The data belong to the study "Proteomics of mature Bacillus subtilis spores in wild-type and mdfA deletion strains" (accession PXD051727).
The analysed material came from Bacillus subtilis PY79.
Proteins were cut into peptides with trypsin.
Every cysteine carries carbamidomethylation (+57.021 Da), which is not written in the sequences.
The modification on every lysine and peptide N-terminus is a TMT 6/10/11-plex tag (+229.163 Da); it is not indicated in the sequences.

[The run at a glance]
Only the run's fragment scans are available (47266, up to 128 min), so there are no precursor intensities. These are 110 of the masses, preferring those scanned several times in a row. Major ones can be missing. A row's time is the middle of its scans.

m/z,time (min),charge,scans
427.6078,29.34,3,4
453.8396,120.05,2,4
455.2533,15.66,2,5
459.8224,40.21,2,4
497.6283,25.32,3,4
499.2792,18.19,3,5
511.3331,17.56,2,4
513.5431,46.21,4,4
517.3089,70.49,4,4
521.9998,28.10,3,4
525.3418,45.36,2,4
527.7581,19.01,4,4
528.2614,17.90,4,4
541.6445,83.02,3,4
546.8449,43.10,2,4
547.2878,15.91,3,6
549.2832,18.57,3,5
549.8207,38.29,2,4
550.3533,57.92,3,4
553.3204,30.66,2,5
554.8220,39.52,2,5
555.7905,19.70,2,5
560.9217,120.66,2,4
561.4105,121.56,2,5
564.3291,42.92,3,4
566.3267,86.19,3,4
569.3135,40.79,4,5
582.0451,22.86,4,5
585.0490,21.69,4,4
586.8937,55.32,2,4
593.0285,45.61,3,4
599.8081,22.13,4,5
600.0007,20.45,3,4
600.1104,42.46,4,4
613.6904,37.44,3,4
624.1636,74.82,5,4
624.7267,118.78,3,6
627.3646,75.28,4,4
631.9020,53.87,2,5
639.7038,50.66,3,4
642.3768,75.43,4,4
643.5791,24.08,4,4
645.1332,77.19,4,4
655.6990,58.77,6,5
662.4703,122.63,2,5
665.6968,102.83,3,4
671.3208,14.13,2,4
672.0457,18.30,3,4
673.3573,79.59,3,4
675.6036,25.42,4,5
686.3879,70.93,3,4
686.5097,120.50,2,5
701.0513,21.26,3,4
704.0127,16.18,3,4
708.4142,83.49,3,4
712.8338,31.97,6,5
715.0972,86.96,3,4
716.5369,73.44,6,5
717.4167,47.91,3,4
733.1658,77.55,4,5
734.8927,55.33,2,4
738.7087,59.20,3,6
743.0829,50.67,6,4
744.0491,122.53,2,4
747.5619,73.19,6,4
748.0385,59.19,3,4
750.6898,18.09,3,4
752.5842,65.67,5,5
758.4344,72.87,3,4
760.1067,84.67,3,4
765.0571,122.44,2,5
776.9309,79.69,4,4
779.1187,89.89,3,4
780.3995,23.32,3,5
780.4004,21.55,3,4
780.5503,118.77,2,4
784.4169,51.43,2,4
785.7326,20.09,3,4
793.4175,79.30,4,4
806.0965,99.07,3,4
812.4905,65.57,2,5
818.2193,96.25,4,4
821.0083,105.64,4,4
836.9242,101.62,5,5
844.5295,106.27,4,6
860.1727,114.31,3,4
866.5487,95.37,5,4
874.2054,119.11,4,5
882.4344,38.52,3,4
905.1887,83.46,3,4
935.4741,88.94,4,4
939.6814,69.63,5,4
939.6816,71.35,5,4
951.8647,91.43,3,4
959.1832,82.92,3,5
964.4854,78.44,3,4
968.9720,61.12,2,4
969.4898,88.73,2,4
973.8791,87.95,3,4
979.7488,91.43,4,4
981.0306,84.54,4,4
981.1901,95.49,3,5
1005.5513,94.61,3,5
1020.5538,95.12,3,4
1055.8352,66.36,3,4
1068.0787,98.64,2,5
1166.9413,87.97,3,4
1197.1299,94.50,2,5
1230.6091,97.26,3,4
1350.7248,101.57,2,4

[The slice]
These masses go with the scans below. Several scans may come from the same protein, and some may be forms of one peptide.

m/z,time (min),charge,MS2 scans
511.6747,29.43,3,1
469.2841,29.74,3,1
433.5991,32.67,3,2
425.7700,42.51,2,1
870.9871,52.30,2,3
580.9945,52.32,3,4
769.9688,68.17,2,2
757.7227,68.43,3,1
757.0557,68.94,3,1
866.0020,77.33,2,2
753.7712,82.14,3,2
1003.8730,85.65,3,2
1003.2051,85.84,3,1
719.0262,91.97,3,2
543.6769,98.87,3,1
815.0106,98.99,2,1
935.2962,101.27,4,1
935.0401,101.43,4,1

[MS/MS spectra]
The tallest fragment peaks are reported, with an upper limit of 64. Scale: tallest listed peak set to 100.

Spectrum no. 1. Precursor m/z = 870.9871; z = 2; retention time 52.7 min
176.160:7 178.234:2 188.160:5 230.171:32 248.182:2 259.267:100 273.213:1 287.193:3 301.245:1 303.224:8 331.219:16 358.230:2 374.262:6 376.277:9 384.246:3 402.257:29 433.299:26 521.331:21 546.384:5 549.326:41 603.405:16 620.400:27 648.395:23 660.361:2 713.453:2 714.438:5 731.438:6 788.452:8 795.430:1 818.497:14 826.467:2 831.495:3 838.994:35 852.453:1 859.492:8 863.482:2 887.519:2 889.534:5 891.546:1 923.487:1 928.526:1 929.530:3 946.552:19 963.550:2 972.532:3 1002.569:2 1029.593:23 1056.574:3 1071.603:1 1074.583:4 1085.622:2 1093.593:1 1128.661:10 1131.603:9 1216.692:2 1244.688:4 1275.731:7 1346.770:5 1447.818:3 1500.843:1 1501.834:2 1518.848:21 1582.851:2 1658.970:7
Call: TAFVM[Oxidation]GASQGIGK (prob. 99%)
Explained peaks: 549.326 is b(3), 838.994 is precursor-CH4SO^2, 230.171 is tag ion, 402.257 is b(2), 620.400 is a(4), 433.299 is y(2), 1029.593 is y(9)-CH4SO, 648.395 is b(4), 521.331 is a(3), 946.552 is y(8), 603.405 is y(4), 331.219 is b(1), 818.497 is y(6), 1128.661 is y(10)-CH4SO, 376.277 is y(1), 1131.603 is b(10)-CH4SO, 859.492 is b(7)-CH4SO, 788.452 is b(6)-CH4SO, 303.224 is a(1), 1275.731 is y(11)-CH4SO, 374.262 is a(2), 1346.770 is y(12)-CH4SO, 546.384 is y(3), 889.534 is y(7), 714.438 is y(5)-NH3, 1074.583 is b(9)-CH4SO, 1244.688 is b(11)-CH4SO, 929.530 is y(8)-NH3, 384.246 is b(2)-H2O, 852.453 is b(6), 1093.593 is y(9), 795.430 is b(5), 923.487 is b(7)

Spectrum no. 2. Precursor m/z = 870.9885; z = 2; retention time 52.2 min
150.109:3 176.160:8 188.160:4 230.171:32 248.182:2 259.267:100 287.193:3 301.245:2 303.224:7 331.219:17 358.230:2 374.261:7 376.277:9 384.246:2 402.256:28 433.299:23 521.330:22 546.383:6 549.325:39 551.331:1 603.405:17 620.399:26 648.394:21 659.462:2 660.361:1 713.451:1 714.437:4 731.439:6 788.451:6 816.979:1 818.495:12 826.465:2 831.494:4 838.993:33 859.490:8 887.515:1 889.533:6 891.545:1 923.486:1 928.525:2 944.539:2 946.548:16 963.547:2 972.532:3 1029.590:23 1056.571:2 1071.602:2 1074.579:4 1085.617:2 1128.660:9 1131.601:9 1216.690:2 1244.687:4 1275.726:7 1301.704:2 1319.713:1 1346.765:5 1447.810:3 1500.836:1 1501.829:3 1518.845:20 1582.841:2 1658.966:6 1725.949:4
Same precursor as scan 1. The peaks in common include that scan's b(7), y(1), y(2), y(3), y(4), y(6), y(7) and y(8).
Call: TAFVM[Oxidation]GASQGIGK (prob. 99%)
Explained peaks: 549.325 is b(3), 838.993 is precursor-CH4SO^2, 230.171 is tag ion, 402.256 is b(2), 620.399 is a(4), 433.299 is y(2), 1029.590 is y(9)-CH4SO, 521.330 is a(3), 648.394 is b(4), 603.405 is y(4), 331.219 is b(1), 946.548 is y(8), 818.495 is y(6), 1128.660 is y(10)-CH4SO, 376.277 is y(1), 1131.601 is b(10)-CH4SO, 859.490 is b(7)-CH4SO, 374.261 is a(2), 303.224 is a(1), 1275.726 is y(11)-CH4SO, 788.451 is b(6)-CH4SO, 546.383 is y(3), 889.533 is y(7), 1346.765 is y(12)-CH4SO, 1074.579 is b(9)-CH4SO, 1244.687 is b(11)-CH4SO, 714.437 is y(5)-NH3, 1301.704 is b(12)-CH4SO, 384.246 is b(2)-H2O, 923.486 is b(7)

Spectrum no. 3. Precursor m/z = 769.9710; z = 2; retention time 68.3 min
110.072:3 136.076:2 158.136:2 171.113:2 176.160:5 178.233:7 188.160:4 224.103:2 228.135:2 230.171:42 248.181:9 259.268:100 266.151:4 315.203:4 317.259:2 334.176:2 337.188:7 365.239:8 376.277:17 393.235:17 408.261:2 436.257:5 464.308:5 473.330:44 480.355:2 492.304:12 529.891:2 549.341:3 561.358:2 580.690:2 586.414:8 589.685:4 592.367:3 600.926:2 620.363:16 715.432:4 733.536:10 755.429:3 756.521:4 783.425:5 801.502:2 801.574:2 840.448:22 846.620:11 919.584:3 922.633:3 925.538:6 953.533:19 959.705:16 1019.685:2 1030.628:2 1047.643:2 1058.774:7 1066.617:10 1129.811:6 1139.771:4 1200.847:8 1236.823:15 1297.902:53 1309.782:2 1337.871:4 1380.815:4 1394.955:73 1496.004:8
Call: YVQYGILPK (prob. 99%)
Explained peaks: 473.330 is y(2), 230.171 is tag ion, 840.448 is b(5), 953.533 is b(6), 393.235 is b(1), 376.277 is y(1), 620.363 is b(3), 492.304 is b(2), 1066.617 is b(7), 365.239 is a(1), 586.414 is y(3), 925.538 is a(6), 464.308 is a(2), 783.425 is b(4), 756.521 is y(5), 592.367 is a(3), 919.584 is y(6), 755.429 is a(4), 136.076 is imm(Y), 1047.643 is y(7), 334.176 is internal YGI

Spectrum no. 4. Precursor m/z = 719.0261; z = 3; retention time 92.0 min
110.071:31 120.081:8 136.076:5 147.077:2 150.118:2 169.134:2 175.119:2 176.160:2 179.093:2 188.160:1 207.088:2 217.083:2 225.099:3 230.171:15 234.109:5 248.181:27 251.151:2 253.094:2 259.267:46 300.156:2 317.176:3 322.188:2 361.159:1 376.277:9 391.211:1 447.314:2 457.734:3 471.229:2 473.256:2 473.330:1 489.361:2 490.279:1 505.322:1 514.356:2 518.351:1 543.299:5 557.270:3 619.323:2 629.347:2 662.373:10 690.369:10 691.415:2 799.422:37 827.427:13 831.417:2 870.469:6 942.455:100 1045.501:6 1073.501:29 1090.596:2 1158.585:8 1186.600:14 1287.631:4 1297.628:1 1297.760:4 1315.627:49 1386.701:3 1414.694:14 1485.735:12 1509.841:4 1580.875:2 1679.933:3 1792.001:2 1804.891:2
Call: Q[Ammonia-loss]TTFHDMIEVALHSVSQ (prob. 70%); another sequence or form (prob. 30%)
Explained peaks: 942.455 is b(6), 1315.627 is b(9), 110.071 is imm(H), 1073.501 is b(7), 230.171 is tag ion, 1414.694 is b(10), 827.427 is b(5), 1485.735 is b(11), 662.373 is a(4), 690.369 is b(4), 120.081 is imm(F), 1045.501 is a(7), 543.299 is b(3), 234.109 is y(2), 1287.631 is a(9), 225.099 is internal HS, 1386.701 is a(10), 557.270 is y(5), 217.083 is y(2)-NH3, 147.077 is y(1), 207.088 is internal HS-H2O, 1804.891 is b(14)-H2O, 251.151 is internal LH, 253.094 is internal HD, 322.188 is internal ALH, 300.156 is internal EVA, 1297.628 is b(9)-H2O

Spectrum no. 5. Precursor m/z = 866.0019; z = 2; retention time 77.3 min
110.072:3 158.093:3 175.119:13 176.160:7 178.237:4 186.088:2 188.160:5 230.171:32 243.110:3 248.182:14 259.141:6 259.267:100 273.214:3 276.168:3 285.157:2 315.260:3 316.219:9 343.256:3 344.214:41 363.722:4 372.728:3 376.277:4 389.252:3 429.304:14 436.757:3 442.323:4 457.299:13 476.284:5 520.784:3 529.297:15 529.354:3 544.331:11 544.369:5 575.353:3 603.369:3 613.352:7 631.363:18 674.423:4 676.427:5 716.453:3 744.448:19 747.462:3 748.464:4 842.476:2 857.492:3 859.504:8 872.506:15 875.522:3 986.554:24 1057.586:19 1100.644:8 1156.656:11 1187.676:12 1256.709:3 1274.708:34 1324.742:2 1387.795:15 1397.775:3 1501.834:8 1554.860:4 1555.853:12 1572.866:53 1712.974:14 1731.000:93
Call: NISSLQNAVVSITR (prob. 99%)
Explained peaks: 1731.000 is precursor, 344.214 is b(1), 1274.708 is y(12), 230.171 is tag ion, 986.554 is b(7), 1057.586 is b(8), 744.448 is b(5), 631.363 is b(4), 1387.795 is y(13), 872.506 is b(6), 429.304 is a(2), 457.299 is b(2), 175.119 is y(1), 1187.676 is y(11), 1156.656 is b(9), 544.331 is b(3), 316.219 is a(1), 859.504 is y(8), 1100.644 is y(10), 613.352 is b(4)-H2O, 259.141 is y(2)-NH3, 476.284 is y(4), 674.423 is y(6), 158.093 is y(1)-NH3, 857.492 is precursor-NH3^2, 716.453 is a(5), 575.353 is y(5), 276.168 is y(2), 389.252 is y(3), 1256.709 is y(12)-H2O, 603.369 is a(4), 243.110 is internal QN, 285.157 is internal NAV, 842.476 is y(8)-NH3, 1324.742 is b(11)-H2O, 186.088 is internal NA
Probably co-isolated: LVSFAQQNM[Oxidation]GGGQF, charge 2, m/z 864.93; its peaks: 442.323 is b(2), 529.354 is b(3), 676.427 is b(4), 747.462 is b(5), 875.522 is b(6)

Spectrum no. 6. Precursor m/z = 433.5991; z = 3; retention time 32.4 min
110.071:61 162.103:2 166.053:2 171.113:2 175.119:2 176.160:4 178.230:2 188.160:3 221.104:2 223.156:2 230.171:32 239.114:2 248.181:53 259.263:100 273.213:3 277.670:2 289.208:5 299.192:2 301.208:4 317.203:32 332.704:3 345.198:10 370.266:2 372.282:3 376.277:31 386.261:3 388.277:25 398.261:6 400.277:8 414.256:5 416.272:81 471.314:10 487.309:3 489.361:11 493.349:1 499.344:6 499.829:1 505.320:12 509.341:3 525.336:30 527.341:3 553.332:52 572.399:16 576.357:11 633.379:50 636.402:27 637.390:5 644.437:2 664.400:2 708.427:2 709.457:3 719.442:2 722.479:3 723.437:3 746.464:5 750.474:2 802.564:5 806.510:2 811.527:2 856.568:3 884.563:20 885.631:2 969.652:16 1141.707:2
Call: SVHIGAEK (prob. 99%)
Explained peaks: 416.272 is b(2), 110.071 is imm(H), 553.332 is b(3), 633.379 is y(4), 230.171 is tag ion, 317.203 is b(1), 376.277 is y(1), 525.336 is a(3), 388.277 is a(2), 505.320 is y(2), 576.357 is y(3), 398.261 is b(2)-H2O, 746.464 is y(5), 289.208 is a(1), 487.309 is y(2)-H2O, 723.437 is b(5), 171.113 is internal IG

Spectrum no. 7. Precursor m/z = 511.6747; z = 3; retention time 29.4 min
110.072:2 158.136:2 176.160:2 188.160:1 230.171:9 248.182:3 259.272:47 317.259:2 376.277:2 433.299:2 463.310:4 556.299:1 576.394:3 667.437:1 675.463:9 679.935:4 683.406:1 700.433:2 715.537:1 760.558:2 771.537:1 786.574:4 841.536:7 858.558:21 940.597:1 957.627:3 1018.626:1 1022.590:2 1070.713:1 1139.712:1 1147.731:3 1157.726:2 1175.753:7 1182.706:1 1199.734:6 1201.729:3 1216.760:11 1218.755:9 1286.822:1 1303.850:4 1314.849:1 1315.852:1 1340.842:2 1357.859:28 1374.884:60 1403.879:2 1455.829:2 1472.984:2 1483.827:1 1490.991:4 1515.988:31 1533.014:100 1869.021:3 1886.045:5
Call: RKDVISK (prob. 90%)
Explained peaks: 1533.014 is precursor, 858.558 is b(3), 675.463 is y(4), 230.171 is tag ion, 841.536 is b(3)-NH3, 463.310 is y(2), 957.627 is b(4), 576.394 is y(3), 376.277 is y(1), 1070.713 is b(5), 940.597 is b(4)-NH3, 715.537 is a(2)

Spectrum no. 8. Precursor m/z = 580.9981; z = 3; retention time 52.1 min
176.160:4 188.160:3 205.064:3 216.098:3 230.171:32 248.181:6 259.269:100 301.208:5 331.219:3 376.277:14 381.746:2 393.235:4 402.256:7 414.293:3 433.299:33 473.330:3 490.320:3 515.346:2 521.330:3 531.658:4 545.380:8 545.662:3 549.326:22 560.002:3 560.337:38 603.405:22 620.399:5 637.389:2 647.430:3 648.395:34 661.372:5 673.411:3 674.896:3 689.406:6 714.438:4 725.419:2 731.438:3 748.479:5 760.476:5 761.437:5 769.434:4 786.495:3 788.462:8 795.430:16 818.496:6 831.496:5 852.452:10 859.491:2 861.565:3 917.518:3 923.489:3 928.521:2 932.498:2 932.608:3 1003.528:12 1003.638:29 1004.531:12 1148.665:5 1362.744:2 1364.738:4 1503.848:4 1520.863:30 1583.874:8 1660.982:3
The same neutral mass as scan 2, at another charge and at about the same time. The peaks in common include that scan's b(2), b(3), b(4), b(7), y(1), y(2), y(4) and y(6).
Call: TAFVM[Oxidation]GASQGIGK (prob. 99%)
Explained peaks: 648.395 is b(4), 433.299 is y(2), 230.171 is tag ion, 549.326 is b(3), 603.405 is y(4), 795.430 is b(5), 376.277 is y(1), 852.452 is b(6), 402.256 is b(2), 818.496 is y(6), 620.399 is a(4), 714.438 is y(5)-NH3, 923.489 is b(7), 521.330 is a(3), 216.098 is internal GAS, 331.219 is b(1), 859.491 is b(7)-CH4SO

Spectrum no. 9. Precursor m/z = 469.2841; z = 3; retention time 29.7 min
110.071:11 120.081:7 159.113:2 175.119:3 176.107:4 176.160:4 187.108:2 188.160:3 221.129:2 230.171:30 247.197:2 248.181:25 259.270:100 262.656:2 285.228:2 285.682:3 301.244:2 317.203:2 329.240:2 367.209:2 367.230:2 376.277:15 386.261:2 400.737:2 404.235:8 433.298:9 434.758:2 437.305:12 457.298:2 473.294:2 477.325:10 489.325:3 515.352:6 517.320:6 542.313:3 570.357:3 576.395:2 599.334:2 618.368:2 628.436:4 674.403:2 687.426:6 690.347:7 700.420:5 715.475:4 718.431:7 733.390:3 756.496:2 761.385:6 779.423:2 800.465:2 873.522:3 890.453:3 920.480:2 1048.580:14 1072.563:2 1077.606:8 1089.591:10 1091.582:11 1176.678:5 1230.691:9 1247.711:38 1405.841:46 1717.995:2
Call: VGSCGAIRK (prob. 90%)
Explained peaks: 1405.841 is precursor, 230.171 is tag ion, 376.277 is y(1), 1077.606 is y(8), 690.347 is b(5), 761.385 is b(6), 515.352 is y(2)-NH3, 628.436 is y(3)-NH3, 733.390 is a(6), 329.240 is b(1), 386.261 is b(2), 756.496 is y(5)-NH3, 301.244 is a(1), 473.294 is b(3)

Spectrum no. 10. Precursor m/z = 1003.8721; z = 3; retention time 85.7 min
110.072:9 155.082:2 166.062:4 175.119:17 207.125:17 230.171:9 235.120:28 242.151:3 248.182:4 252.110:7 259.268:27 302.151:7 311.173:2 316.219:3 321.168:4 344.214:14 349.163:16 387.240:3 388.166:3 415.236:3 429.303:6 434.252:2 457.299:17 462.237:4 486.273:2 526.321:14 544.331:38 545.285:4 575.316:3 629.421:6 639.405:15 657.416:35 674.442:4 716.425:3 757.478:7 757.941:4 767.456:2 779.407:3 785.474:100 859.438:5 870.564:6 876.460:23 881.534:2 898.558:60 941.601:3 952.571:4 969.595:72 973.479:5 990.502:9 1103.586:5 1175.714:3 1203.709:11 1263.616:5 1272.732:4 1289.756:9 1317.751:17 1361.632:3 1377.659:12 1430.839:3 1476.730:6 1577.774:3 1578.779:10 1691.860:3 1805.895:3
Call: NISIQLAPHNITVNCLNPGFIATDR via the M+2 peak (prob. 98%)
Explained peaks: 785.474 is b(5), 969.595 is b(7), 898.558 is b(6), 544.331 is b(3), 657.416 is b(4), 235.120 is internal PH, 876.460 is y(8), 457.299 is b(2), 207.125 is internal PH-CO, 175.119 is y(1), 1317.751 is b(10), 349.163 is internal PHN, 639.405 is b(4)-H2O, 344.214 is b(1), 526.321 is b(3)-H2O, 1377.659 is y(12), 1203.709 is b(9), 1578.779 is y(14) isotope, 110.072 is imm(H), 1289.756 is a(10), 990.502 is y(9), 230.171 is tag ion, 252.110 is internal HN, 757.478 is a(5), 302.151 is internal PGF, 629.421 is a(4), 870.564 is a(6), 429.303 is a(2), 1476.730 is y(13), 1263.616 is y(11), 859.438 is y(8)-NH3, 973.479 is y(9)-NH3, 1103.586 is y(10), 952.571 is b(7)-NH3, 462.237 is y(4), 575.316 is y(5), 779.407 is y(7), 941.601 is a(7), 1577.774 is y(14), 316.219 is a(1), 1175.714 is a(9), 1430.839 is b(11), 415.236 is internal PGFI, 242.151 is internal IQ, 388.166 is internal NCL, 881.534 is b(6)-NH3, 486.273 is internal PGFIA, 155.082 is internal PG

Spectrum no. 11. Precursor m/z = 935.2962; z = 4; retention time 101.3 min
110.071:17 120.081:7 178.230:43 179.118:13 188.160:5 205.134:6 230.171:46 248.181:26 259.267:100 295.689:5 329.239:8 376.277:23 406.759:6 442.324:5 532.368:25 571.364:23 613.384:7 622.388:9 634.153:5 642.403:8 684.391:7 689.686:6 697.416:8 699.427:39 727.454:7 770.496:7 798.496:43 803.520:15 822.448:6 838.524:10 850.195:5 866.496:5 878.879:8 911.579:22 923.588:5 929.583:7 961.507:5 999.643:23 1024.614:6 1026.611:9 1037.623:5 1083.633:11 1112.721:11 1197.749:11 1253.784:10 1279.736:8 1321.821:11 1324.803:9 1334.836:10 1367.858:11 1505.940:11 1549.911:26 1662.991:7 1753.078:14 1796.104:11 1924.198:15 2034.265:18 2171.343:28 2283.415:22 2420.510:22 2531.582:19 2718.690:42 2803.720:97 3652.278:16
Call: VLEAGVLN[Deamidated]GVSAIFGM[Oxidation]HNKPDLPVGTIGVK via the M+1 peak (prob. 75%); VIEAGVLDGVSAIFGM[Oxidation]HNKPDLPVGTIGVK via the M+1 peak (prob. 10%)
Explained peaks, taking the likeliest candidate: 230.171 is tag ion, 798.496 is b(6), 699.427 is b(5), 532.368 is y(3), 376.277 is y(1), 571.364 is b(3), 999.643 is y(8), 911.579 is b(7), 110.071 is imm(H), 803.520 is y(6), 1796.104 is y(13), 1112.721 is y(9), 1083.633 is b(9), 1324.803 is y(11), 1026.611 is b(8), 642.403 is b(4), 329.239 is b(1), 770.496 is a(6), 684.391 is internal NKPD, 120.081 is imm(F), 442.324 is b(2)

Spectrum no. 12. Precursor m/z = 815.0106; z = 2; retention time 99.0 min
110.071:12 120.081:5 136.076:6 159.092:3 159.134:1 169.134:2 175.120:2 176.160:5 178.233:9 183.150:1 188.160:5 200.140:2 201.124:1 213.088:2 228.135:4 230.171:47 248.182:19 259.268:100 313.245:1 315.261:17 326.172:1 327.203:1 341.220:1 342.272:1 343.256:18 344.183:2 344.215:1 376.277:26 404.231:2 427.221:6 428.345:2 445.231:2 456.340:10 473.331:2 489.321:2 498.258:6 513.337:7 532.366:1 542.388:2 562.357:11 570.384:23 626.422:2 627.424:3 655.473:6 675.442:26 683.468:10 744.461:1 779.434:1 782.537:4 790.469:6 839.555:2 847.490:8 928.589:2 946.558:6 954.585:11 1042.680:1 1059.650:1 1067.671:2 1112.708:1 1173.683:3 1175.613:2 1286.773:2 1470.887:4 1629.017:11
Call: IINIVGN[Deamidated]LWK (prob. 99%)
Explained peaks: 230.171 is tag ion, 675.442 is y(3), 376.277 is y(1), 570.384 is b(3), 343.256 is b(1), 315.261 is a(1), 562.357 is y(2), 1629.017 is precursor, 954.585 is b(7), 683.468 is b(4), 456.340 is b(2), 847.490 is y(5), 790.469 is y(4), 655.473 is a(4), 946.558 is y(6), 782.537 is b(5), 159.092 is imm(W), 1173.683 is y(8), 1286.773 is y(9), 428.345 is a(2), 542.388 is a(3), 839.555 is b(6), 1067.671 is b(8), 1059.650 is y(7), 341.220 is internal INI, 327.203 is internal NIV

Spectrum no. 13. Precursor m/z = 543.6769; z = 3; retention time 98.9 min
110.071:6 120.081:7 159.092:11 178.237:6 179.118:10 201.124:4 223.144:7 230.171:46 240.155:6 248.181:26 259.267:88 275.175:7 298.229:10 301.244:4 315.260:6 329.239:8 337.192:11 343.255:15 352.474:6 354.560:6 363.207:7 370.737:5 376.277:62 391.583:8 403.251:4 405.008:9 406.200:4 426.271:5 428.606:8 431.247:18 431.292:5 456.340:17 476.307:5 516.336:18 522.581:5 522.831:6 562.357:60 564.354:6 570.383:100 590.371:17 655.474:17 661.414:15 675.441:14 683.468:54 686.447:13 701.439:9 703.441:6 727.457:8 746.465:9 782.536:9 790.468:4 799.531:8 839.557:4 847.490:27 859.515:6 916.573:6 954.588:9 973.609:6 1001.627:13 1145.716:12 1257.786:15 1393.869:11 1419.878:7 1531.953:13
Same neutral mass as scan 12, at another charge and at about the same time. The peaks in common include scan 12's b(5), b(6), b(7), y(1), y(2), y(3), y(4) and y(5).
Call: IINIVGN[Deamidated]LWK (prob. 99%)
Explained peaks: 570.383 is b(3), 376.277 is y(1), 562.357 is y(2), 683.468 is b(4), 230.171 is tag ion, 847.490 is y(5), 456.340 is b(2), 655.474 is a(4), 343.255 is b(1), 675.441 is y(3), 159.092 is imm(W), 782.536 is b(5), 954.588 is b(7), 315.260 is a(1), 839.557 is b(6), 790.468 is y(4)

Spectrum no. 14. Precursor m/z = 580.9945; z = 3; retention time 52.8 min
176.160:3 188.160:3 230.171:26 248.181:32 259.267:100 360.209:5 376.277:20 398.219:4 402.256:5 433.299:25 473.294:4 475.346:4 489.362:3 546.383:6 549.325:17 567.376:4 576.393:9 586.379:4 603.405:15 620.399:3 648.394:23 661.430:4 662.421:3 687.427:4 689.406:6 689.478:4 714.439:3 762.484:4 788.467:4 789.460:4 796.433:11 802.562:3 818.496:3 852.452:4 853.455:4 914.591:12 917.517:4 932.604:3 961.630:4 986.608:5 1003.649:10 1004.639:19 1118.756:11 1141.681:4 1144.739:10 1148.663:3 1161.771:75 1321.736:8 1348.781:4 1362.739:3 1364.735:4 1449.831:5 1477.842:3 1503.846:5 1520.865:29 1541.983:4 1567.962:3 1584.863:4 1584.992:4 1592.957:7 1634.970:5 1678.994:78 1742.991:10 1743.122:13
Same neutral mass as scan 2, at another charge. The peaks in common include that scan's b(2), b(3), b(4), y(1), y(2), y(3), y(4) and y(6).
Call: TAFVM[Oxidation]GASQGIGK (prob. 99%)
Explained peaks: 230.171 is tag ion, 433.299 is y(2), 648.394 is b(4), 376.277 is y(1), 549.325 is b(3), 603.405 is y(4), 546.383 is y(3), 402.256 is b(2), 853.455 is b(6) isotope, 852.452 is b(6), 586.379 is y(4)-NH3, 818.496 is y(6), 620.399 is a(4), 714.439 is y(5)-NH3

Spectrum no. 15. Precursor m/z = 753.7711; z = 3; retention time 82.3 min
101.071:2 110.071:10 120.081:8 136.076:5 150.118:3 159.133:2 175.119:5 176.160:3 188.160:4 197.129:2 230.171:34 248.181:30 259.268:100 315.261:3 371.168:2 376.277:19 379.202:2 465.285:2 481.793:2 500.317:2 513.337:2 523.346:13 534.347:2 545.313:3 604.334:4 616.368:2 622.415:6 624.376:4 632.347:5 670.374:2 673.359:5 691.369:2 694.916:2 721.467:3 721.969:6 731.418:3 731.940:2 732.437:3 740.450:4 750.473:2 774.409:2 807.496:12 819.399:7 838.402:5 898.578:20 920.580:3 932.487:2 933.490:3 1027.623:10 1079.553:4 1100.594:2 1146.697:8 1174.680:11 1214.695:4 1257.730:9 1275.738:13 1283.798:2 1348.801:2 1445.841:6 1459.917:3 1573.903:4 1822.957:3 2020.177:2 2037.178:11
Call: M[Oxidation]KLDEFTIGQVFK (prob. 90%)
Explained peaks: 230.171 is tag ion, 898.578 is b(4)-CH4SO, 376.277 is y(1), 1275.738 is b(7)-CH4SO, 523.346 is y(2), 807.496 is y(5), 1027.623 is b(5)-CH4SO, 120.081 is imm(F), 622.415 is y(3), 1445.841 is b(9)-CH4SO, 1573.903 is b(10)-CH4SO, 920.580 is y(6), 732.437 is precursor-CH4SO^3, 101.071 is imm(Q), 750.473 is y(4), 670.374 is b(7)^2, 481.793 is b(4)^2

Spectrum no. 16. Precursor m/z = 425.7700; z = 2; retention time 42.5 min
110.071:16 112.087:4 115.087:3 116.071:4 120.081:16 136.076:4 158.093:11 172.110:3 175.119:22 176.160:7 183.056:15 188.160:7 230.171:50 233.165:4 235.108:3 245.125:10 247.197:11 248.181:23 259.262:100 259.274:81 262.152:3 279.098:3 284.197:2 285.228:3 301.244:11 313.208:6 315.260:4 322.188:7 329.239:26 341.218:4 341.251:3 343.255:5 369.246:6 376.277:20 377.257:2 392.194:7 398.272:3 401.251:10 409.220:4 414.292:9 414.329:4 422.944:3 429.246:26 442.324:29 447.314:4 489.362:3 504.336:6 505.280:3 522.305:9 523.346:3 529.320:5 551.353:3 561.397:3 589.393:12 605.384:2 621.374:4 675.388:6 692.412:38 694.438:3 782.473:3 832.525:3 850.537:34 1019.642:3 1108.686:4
Call: no reliable match

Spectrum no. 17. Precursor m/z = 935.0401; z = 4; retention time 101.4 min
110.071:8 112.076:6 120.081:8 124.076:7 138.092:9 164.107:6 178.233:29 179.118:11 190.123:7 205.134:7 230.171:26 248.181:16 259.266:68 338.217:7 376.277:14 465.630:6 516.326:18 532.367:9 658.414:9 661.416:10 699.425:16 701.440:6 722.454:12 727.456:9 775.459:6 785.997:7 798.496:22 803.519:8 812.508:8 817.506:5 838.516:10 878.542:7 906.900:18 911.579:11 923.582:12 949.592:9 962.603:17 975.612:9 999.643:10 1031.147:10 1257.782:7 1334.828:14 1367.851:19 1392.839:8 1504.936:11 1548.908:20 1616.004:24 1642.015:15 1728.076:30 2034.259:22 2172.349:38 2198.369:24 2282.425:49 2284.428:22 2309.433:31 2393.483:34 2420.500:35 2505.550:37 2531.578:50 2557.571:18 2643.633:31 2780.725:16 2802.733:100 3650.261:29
Call: VIEAGVLDGVSAIFGM[Oxidation]HNKPDLPVGTIGVK (prob. 55%); another sequence or form (prob. 45%)
Explained peaks: 230.171 is tag ion, 798.496 is b(6), 699.425 is b(5), 376.277 is y(1), 911.579 is b(7), 999.643 is y(8), 532.367 is y(3), 110.071 is imm(H), 120.081 is imm(F), 803.519 is y(6)

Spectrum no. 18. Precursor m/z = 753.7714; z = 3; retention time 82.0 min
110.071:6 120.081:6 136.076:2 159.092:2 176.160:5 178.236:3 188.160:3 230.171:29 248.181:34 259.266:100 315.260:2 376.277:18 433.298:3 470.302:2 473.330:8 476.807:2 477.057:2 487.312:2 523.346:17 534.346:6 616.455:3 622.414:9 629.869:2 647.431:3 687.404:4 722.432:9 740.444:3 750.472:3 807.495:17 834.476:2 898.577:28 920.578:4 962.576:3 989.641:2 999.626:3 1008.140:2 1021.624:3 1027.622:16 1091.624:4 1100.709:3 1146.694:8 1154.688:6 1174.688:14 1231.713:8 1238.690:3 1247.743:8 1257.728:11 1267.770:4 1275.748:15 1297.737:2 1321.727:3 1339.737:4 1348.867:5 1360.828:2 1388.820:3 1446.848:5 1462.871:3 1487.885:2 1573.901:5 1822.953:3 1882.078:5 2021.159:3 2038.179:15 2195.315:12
Same precursor as scan 15 and at about the same time. The peaks in common include that scan's y(1), y(2), y(3), y(4), y(5) and y(6).
Call: M[Oxidation]KLDEFTIGQVFK (prob. 99%)
Explained peaks: 230.171 is tag ion, 898.577 is b(4)-CH4SO, 376.277 is y(1), 523.346 is y(2), 807.495 is y(5), 1027.622 is b(5)-CH4SO, 1174.688 is b(6)-CH4SO, 622.414 is y(3), 120.081 is imm(F), 1573.901 is b(10)-CH4SO, 1091.624 is b(5), 920.578 is y(6), 1339.737 is b(7), 962.576 is b(4), 750.472 is y(4), 1388.820 is b(8)-CH4SO, 1238.690 is b(6), 1321.727 is b(7)-H2O, 1021.624 is y(7), 1297.737 is y(9)

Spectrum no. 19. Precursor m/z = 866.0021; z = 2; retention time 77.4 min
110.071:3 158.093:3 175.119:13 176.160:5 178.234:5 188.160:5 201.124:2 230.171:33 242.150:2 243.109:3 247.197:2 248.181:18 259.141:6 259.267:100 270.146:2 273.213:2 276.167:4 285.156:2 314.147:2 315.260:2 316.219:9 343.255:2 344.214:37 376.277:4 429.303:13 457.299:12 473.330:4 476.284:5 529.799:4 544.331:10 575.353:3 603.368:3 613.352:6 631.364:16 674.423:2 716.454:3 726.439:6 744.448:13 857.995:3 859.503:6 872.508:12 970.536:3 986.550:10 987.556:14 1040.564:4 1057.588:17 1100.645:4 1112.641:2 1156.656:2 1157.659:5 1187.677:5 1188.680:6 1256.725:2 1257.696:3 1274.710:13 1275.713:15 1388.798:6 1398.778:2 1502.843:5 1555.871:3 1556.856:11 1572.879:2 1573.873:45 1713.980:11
Same precursor as scan 5 and at about the same time. Recurring here: that scan's y(2), y(4), y(5), y(6), y(8), y(10), y(11) and y(12).
Call: NISSLQNAVVSITR (prob. 99%)
Explained peaks: 344.214 is b(1), 230.171 is tag ion, 1057.588 is b(8), 631.364 is b(4), 1275.713 is y(12) isotope, 987.556 is y(9), 1274.710 is y(12), 744.448 is b(5), 175.119 is y(1), 429.303 is a(2), 457.299 is b(2), 872.508 is b(6), 986.550 is b(7), 544.331 is b(3), 316.219 is a(1), 1188.680 is y(11) isotope, 613.352 is b(4)-H2O, 259.141 is y(2)-NH3, 726.439 is b(5)-H2O, 859.503 is y(8), 1187.677 is y(11), 476.284 is y(4), 1040.564 is b(8)-NH3, 1100.645 is y(10), 276.167 is y(2), 158.093 is y(1)-NH3, 716.454 is a(5), 243.109 is internal QN, 970.536 is y(9)-NH3, 575.353 is y(5), 603.368 is a(4), 674.423 is y(6), 314.147 is internal QNA, 242.150 is internal LQ, 285.156 is internal NAV, 1156.656 is b(9), 201.124 is internal IS

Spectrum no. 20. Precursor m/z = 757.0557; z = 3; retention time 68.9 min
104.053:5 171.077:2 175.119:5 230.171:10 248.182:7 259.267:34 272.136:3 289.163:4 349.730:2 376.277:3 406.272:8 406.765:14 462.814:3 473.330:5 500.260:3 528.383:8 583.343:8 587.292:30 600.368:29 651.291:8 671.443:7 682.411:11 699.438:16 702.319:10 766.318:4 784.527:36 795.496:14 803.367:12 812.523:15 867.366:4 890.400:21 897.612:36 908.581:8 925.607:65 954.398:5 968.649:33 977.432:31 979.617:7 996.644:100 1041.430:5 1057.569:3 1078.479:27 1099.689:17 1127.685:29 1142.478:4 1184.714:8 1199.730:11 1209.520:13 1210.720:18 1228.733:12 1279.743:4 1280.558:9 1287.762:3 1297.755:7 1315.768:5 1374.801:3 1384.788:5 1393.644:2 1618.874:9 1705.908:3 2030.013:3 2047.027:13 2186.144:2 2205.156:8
Call: VRDVILAMTSSTDSQM[Oxidation]NR (prob. 99%)
Explained peaks: 996.644 is b(7), 925.607 is b(6), 897.612 is a(6), 784.527 is a(5), 968.649 is a(7), 977.432 is y(9)-CH4SO, 587.292 is y(5)-CH4SO, 1127.685 is b(8), 600.368 is b(3), 1078.479 is y(10)-CH4SO, 890.400 is y(8)-CH4SO, 1210.720 is b(9)-H2O, 1099.689 is a(8), 699.438 is b(4), 812.523 is b(5), 795.496 is b(5)-NH3, 406.765 is b(5)^2, 1209.520 is y(11)-CH4SO, 803.367 is y(7)-CH4SO, 1228.733 is b(9), 682.411 is b(4)-NH3, 702.319 is y(6)-CH4SO, 230.171 is tag ion, 1280.558 is y(12)-CH4SO, 1618.874 is b(13), 908.581 is b(6)-NH3, 651.291 is y(5), 583.343 is b(3)-NH3, 671.443 is a(4), 1297.755 is b(10)-H2O, 979.617 is b(7)-NH3, 175.119 is y(1), 954.398 is y(8), 1315.768 is b(10), 104.053 is imm(M), 1041.430 is y(9), 1384.788 is b(11)-H2O, 1142.478 is y(10), 766.318 is y(6), 289.163 is y(2), 867.366 is y(7), 1705.908 is b(14), 500.260 is y(4)-CH4SO, 272.136 is y(2)-NH3, 1393.644 is y(13)-CH4SO

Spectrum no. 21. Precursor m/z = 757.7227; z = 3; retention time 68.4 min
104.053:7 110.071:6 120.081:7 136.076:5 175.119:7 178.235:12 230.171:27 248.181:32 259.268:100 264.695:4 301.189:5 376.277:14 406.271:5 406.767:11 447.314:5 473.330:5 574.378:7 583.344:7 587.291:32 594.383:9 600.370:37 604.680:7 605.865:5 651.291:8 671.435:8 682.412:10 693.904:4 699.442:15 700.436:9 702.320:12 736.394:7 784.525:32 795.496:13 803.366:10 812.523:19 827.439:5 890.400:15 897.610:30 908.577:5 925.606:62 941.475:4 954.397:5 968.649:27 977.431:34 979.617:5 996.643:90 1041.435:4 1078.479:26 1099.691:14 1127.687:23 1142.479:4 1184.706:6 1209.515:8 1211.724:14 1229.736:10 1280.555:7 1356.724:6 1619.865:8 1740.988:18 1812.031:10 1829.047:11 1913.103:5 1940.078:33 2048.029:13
Call: VRDVILAMTSSTDSQM[Oxidation]NR via the M+2 peak (prob. 99%)
Explained peaks: 996.643 is b(7), 925.606 is b(6), 600.370 is b(3), 977.431 is y(9)-CH4SO, 784.525 is a(5), 587.291 is y(5)-CH4SO, 897.610 is a(6), 968.649 is a(7), 230.171 is tag ion, 1078.479 is y(10)-CH4SO, 1127.687 is b(8), 812.523 is b(5), 890.400 is y(8)-CH4SO, 699.442 is b(4), 1099.691 is a(8), 795.496 is b(5)-NH3, 702.320 is y(6)-CH4SO, 406.767 is b(5)^2, 803.366 is y(7)-CH4SO, 682.412 is b(4)-NH3, 651.291 is y(5), 1209.515 is y(11)-CH4SO, 1280.555 is y(12)-CH4SO, 175.119 is y(1), 583.344 is b(3)-NH3, 104.053 is imm(M), 979.617 is b(7)-NH3, 954.397 is y(8), 908.577 is b(6)-NH3, 605.865 is b(9)-H2O^2, 1041.435 is y(9), 1142.479 is y(10)

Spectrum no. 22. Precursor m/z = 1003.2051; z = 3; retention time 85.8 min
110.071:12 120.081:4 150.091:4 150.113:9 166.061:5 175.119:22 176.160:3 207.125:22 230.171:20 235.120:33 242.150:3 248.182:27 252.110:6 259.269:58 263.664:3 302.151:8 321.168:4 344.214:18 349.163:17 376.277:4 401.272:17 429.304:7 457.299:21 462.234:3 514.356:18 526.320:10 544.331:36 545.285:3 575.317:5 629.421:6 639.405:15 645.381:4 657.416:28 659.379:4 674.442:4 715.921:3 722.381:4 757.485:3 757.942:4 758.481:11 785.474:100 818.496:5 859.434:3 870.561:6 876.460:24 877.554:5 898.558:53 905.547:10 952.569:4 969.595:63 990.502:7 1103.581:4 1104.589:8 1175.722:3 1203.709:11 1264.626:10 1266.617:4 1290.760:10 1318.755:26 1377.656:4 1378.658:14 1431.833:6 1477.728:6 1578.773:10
Call: NISIQLAPHNITVNCLNPGFIATDR (prob. 99%)
Explained peaks: 785.474 is b(5), 969.595 is b(7), 898.558 is b(6), 544.331 is b(3), 235.120 is internal PH, 657.416 is b(4), 876.460 is y(8), 175.119 is y(1), 207.125 is internal PH-CO, 457.299 is b(2), 230.171 is tag ion, 344.214 is b(1), 349.163 is internal PHN, 639.405 is b(4)-H2O, 110.071 is imm(H), 1203.709 is b(9), 526.320 is b(3)-H2O, 302.151 is internal PGF, 990.502 is y(9), 429.304 is a(2), 252.110 is internal HN, 629.421 is a(4), 870.561 is a(6), 575.317 is y(5), 659.379 is b(10)^2, 952.569 is b(7)-NH3, 1377.656 is y(12), 120.081 is imm(F), 1103.581 is y(10), 722.381 is y(6), 242.150 is internal IQ, 715.921 is b(11)^2, 859.434 is y(8)-NH3, 462.234 is y(4)

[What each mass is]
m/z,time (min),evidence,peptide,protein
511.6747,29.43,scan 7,RKDVISK,yckD
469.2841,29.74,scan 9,VGSCGAIRK,deoD
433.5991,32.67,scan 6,SVHIGAEK,deoD
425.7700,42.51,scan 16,unknown,-
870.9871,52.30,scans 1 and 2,TAFVM[Oxidation]GASQGIGK,bacG
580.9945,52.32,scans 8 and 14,TAFVM[Oxidation]GASQGIGK,bacG
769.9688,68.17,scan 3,YVQYGILPK,yckD
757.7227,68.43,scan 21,VRDVILAMTSSTDSQM[Oxidation]NR via the M+2 peak,deoD
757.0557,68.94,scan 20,VRDVILAMTSSTDSQM[Oxidation]NR,deoD
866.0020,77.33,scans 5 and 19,NISSLQNAVVSITR,scmP
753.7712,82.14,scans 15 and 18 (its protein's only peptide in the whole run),M[Oxidation]KLDEFTIGQVFK,ydeM (rests on one peptide)
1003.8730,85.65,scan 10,NISIQLAPHNITVNCLNPGFIATDR via the M+2 peak,bacG
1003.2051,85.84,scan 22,NISIQLAPHNITVNCLNPGFIATDR,bacG
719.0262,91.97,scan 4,Q[Ammonia-loss]TTFHDMIEVALHSVSQ (uncertain),"deoD, if the peptide is right"
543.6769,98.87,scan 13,IINIVGN[Deamidated]LWK,bacG
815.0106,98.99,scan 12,IINIVGN[Deamidated]LWK,bacG
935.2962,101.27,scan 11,VLEAGVLN[Deamidated]GVSAIFGM[Oxidation]HNKPDLPVGTIGVK via the M+1 peak (uncertain),"scmP, if the peptide is right"
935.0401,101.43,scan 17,VIEAGVLDGVSAIFGM[Oxidation]HNKPDLPVGTIGVK (uncertain),"scmP (or a close relative), if the peptide is right"

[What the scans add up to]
- Scans 1, 2, 8, 10, 12, 13, 14 and 22: 3 peptides of NADPH-dependent reductase BacG (bacG, P39644). These scans cover residues 5-17, 136-145 and 167-191 of its 259 residues.
- Scans 3 and 7: 2 peptides of Uncharacterized protein YckD (yckD, P42402). These scans cover residues 58-73 of its 110 residues.
- Scans 6, 9, 20 and 21: 3 peptides of Purine nucleoside phosphorylase DeoD-type (deoD, O34925). These scans cover residues 2-9, 88-96 and 100-117 of its 233 residues. Scan 4 may belong here too.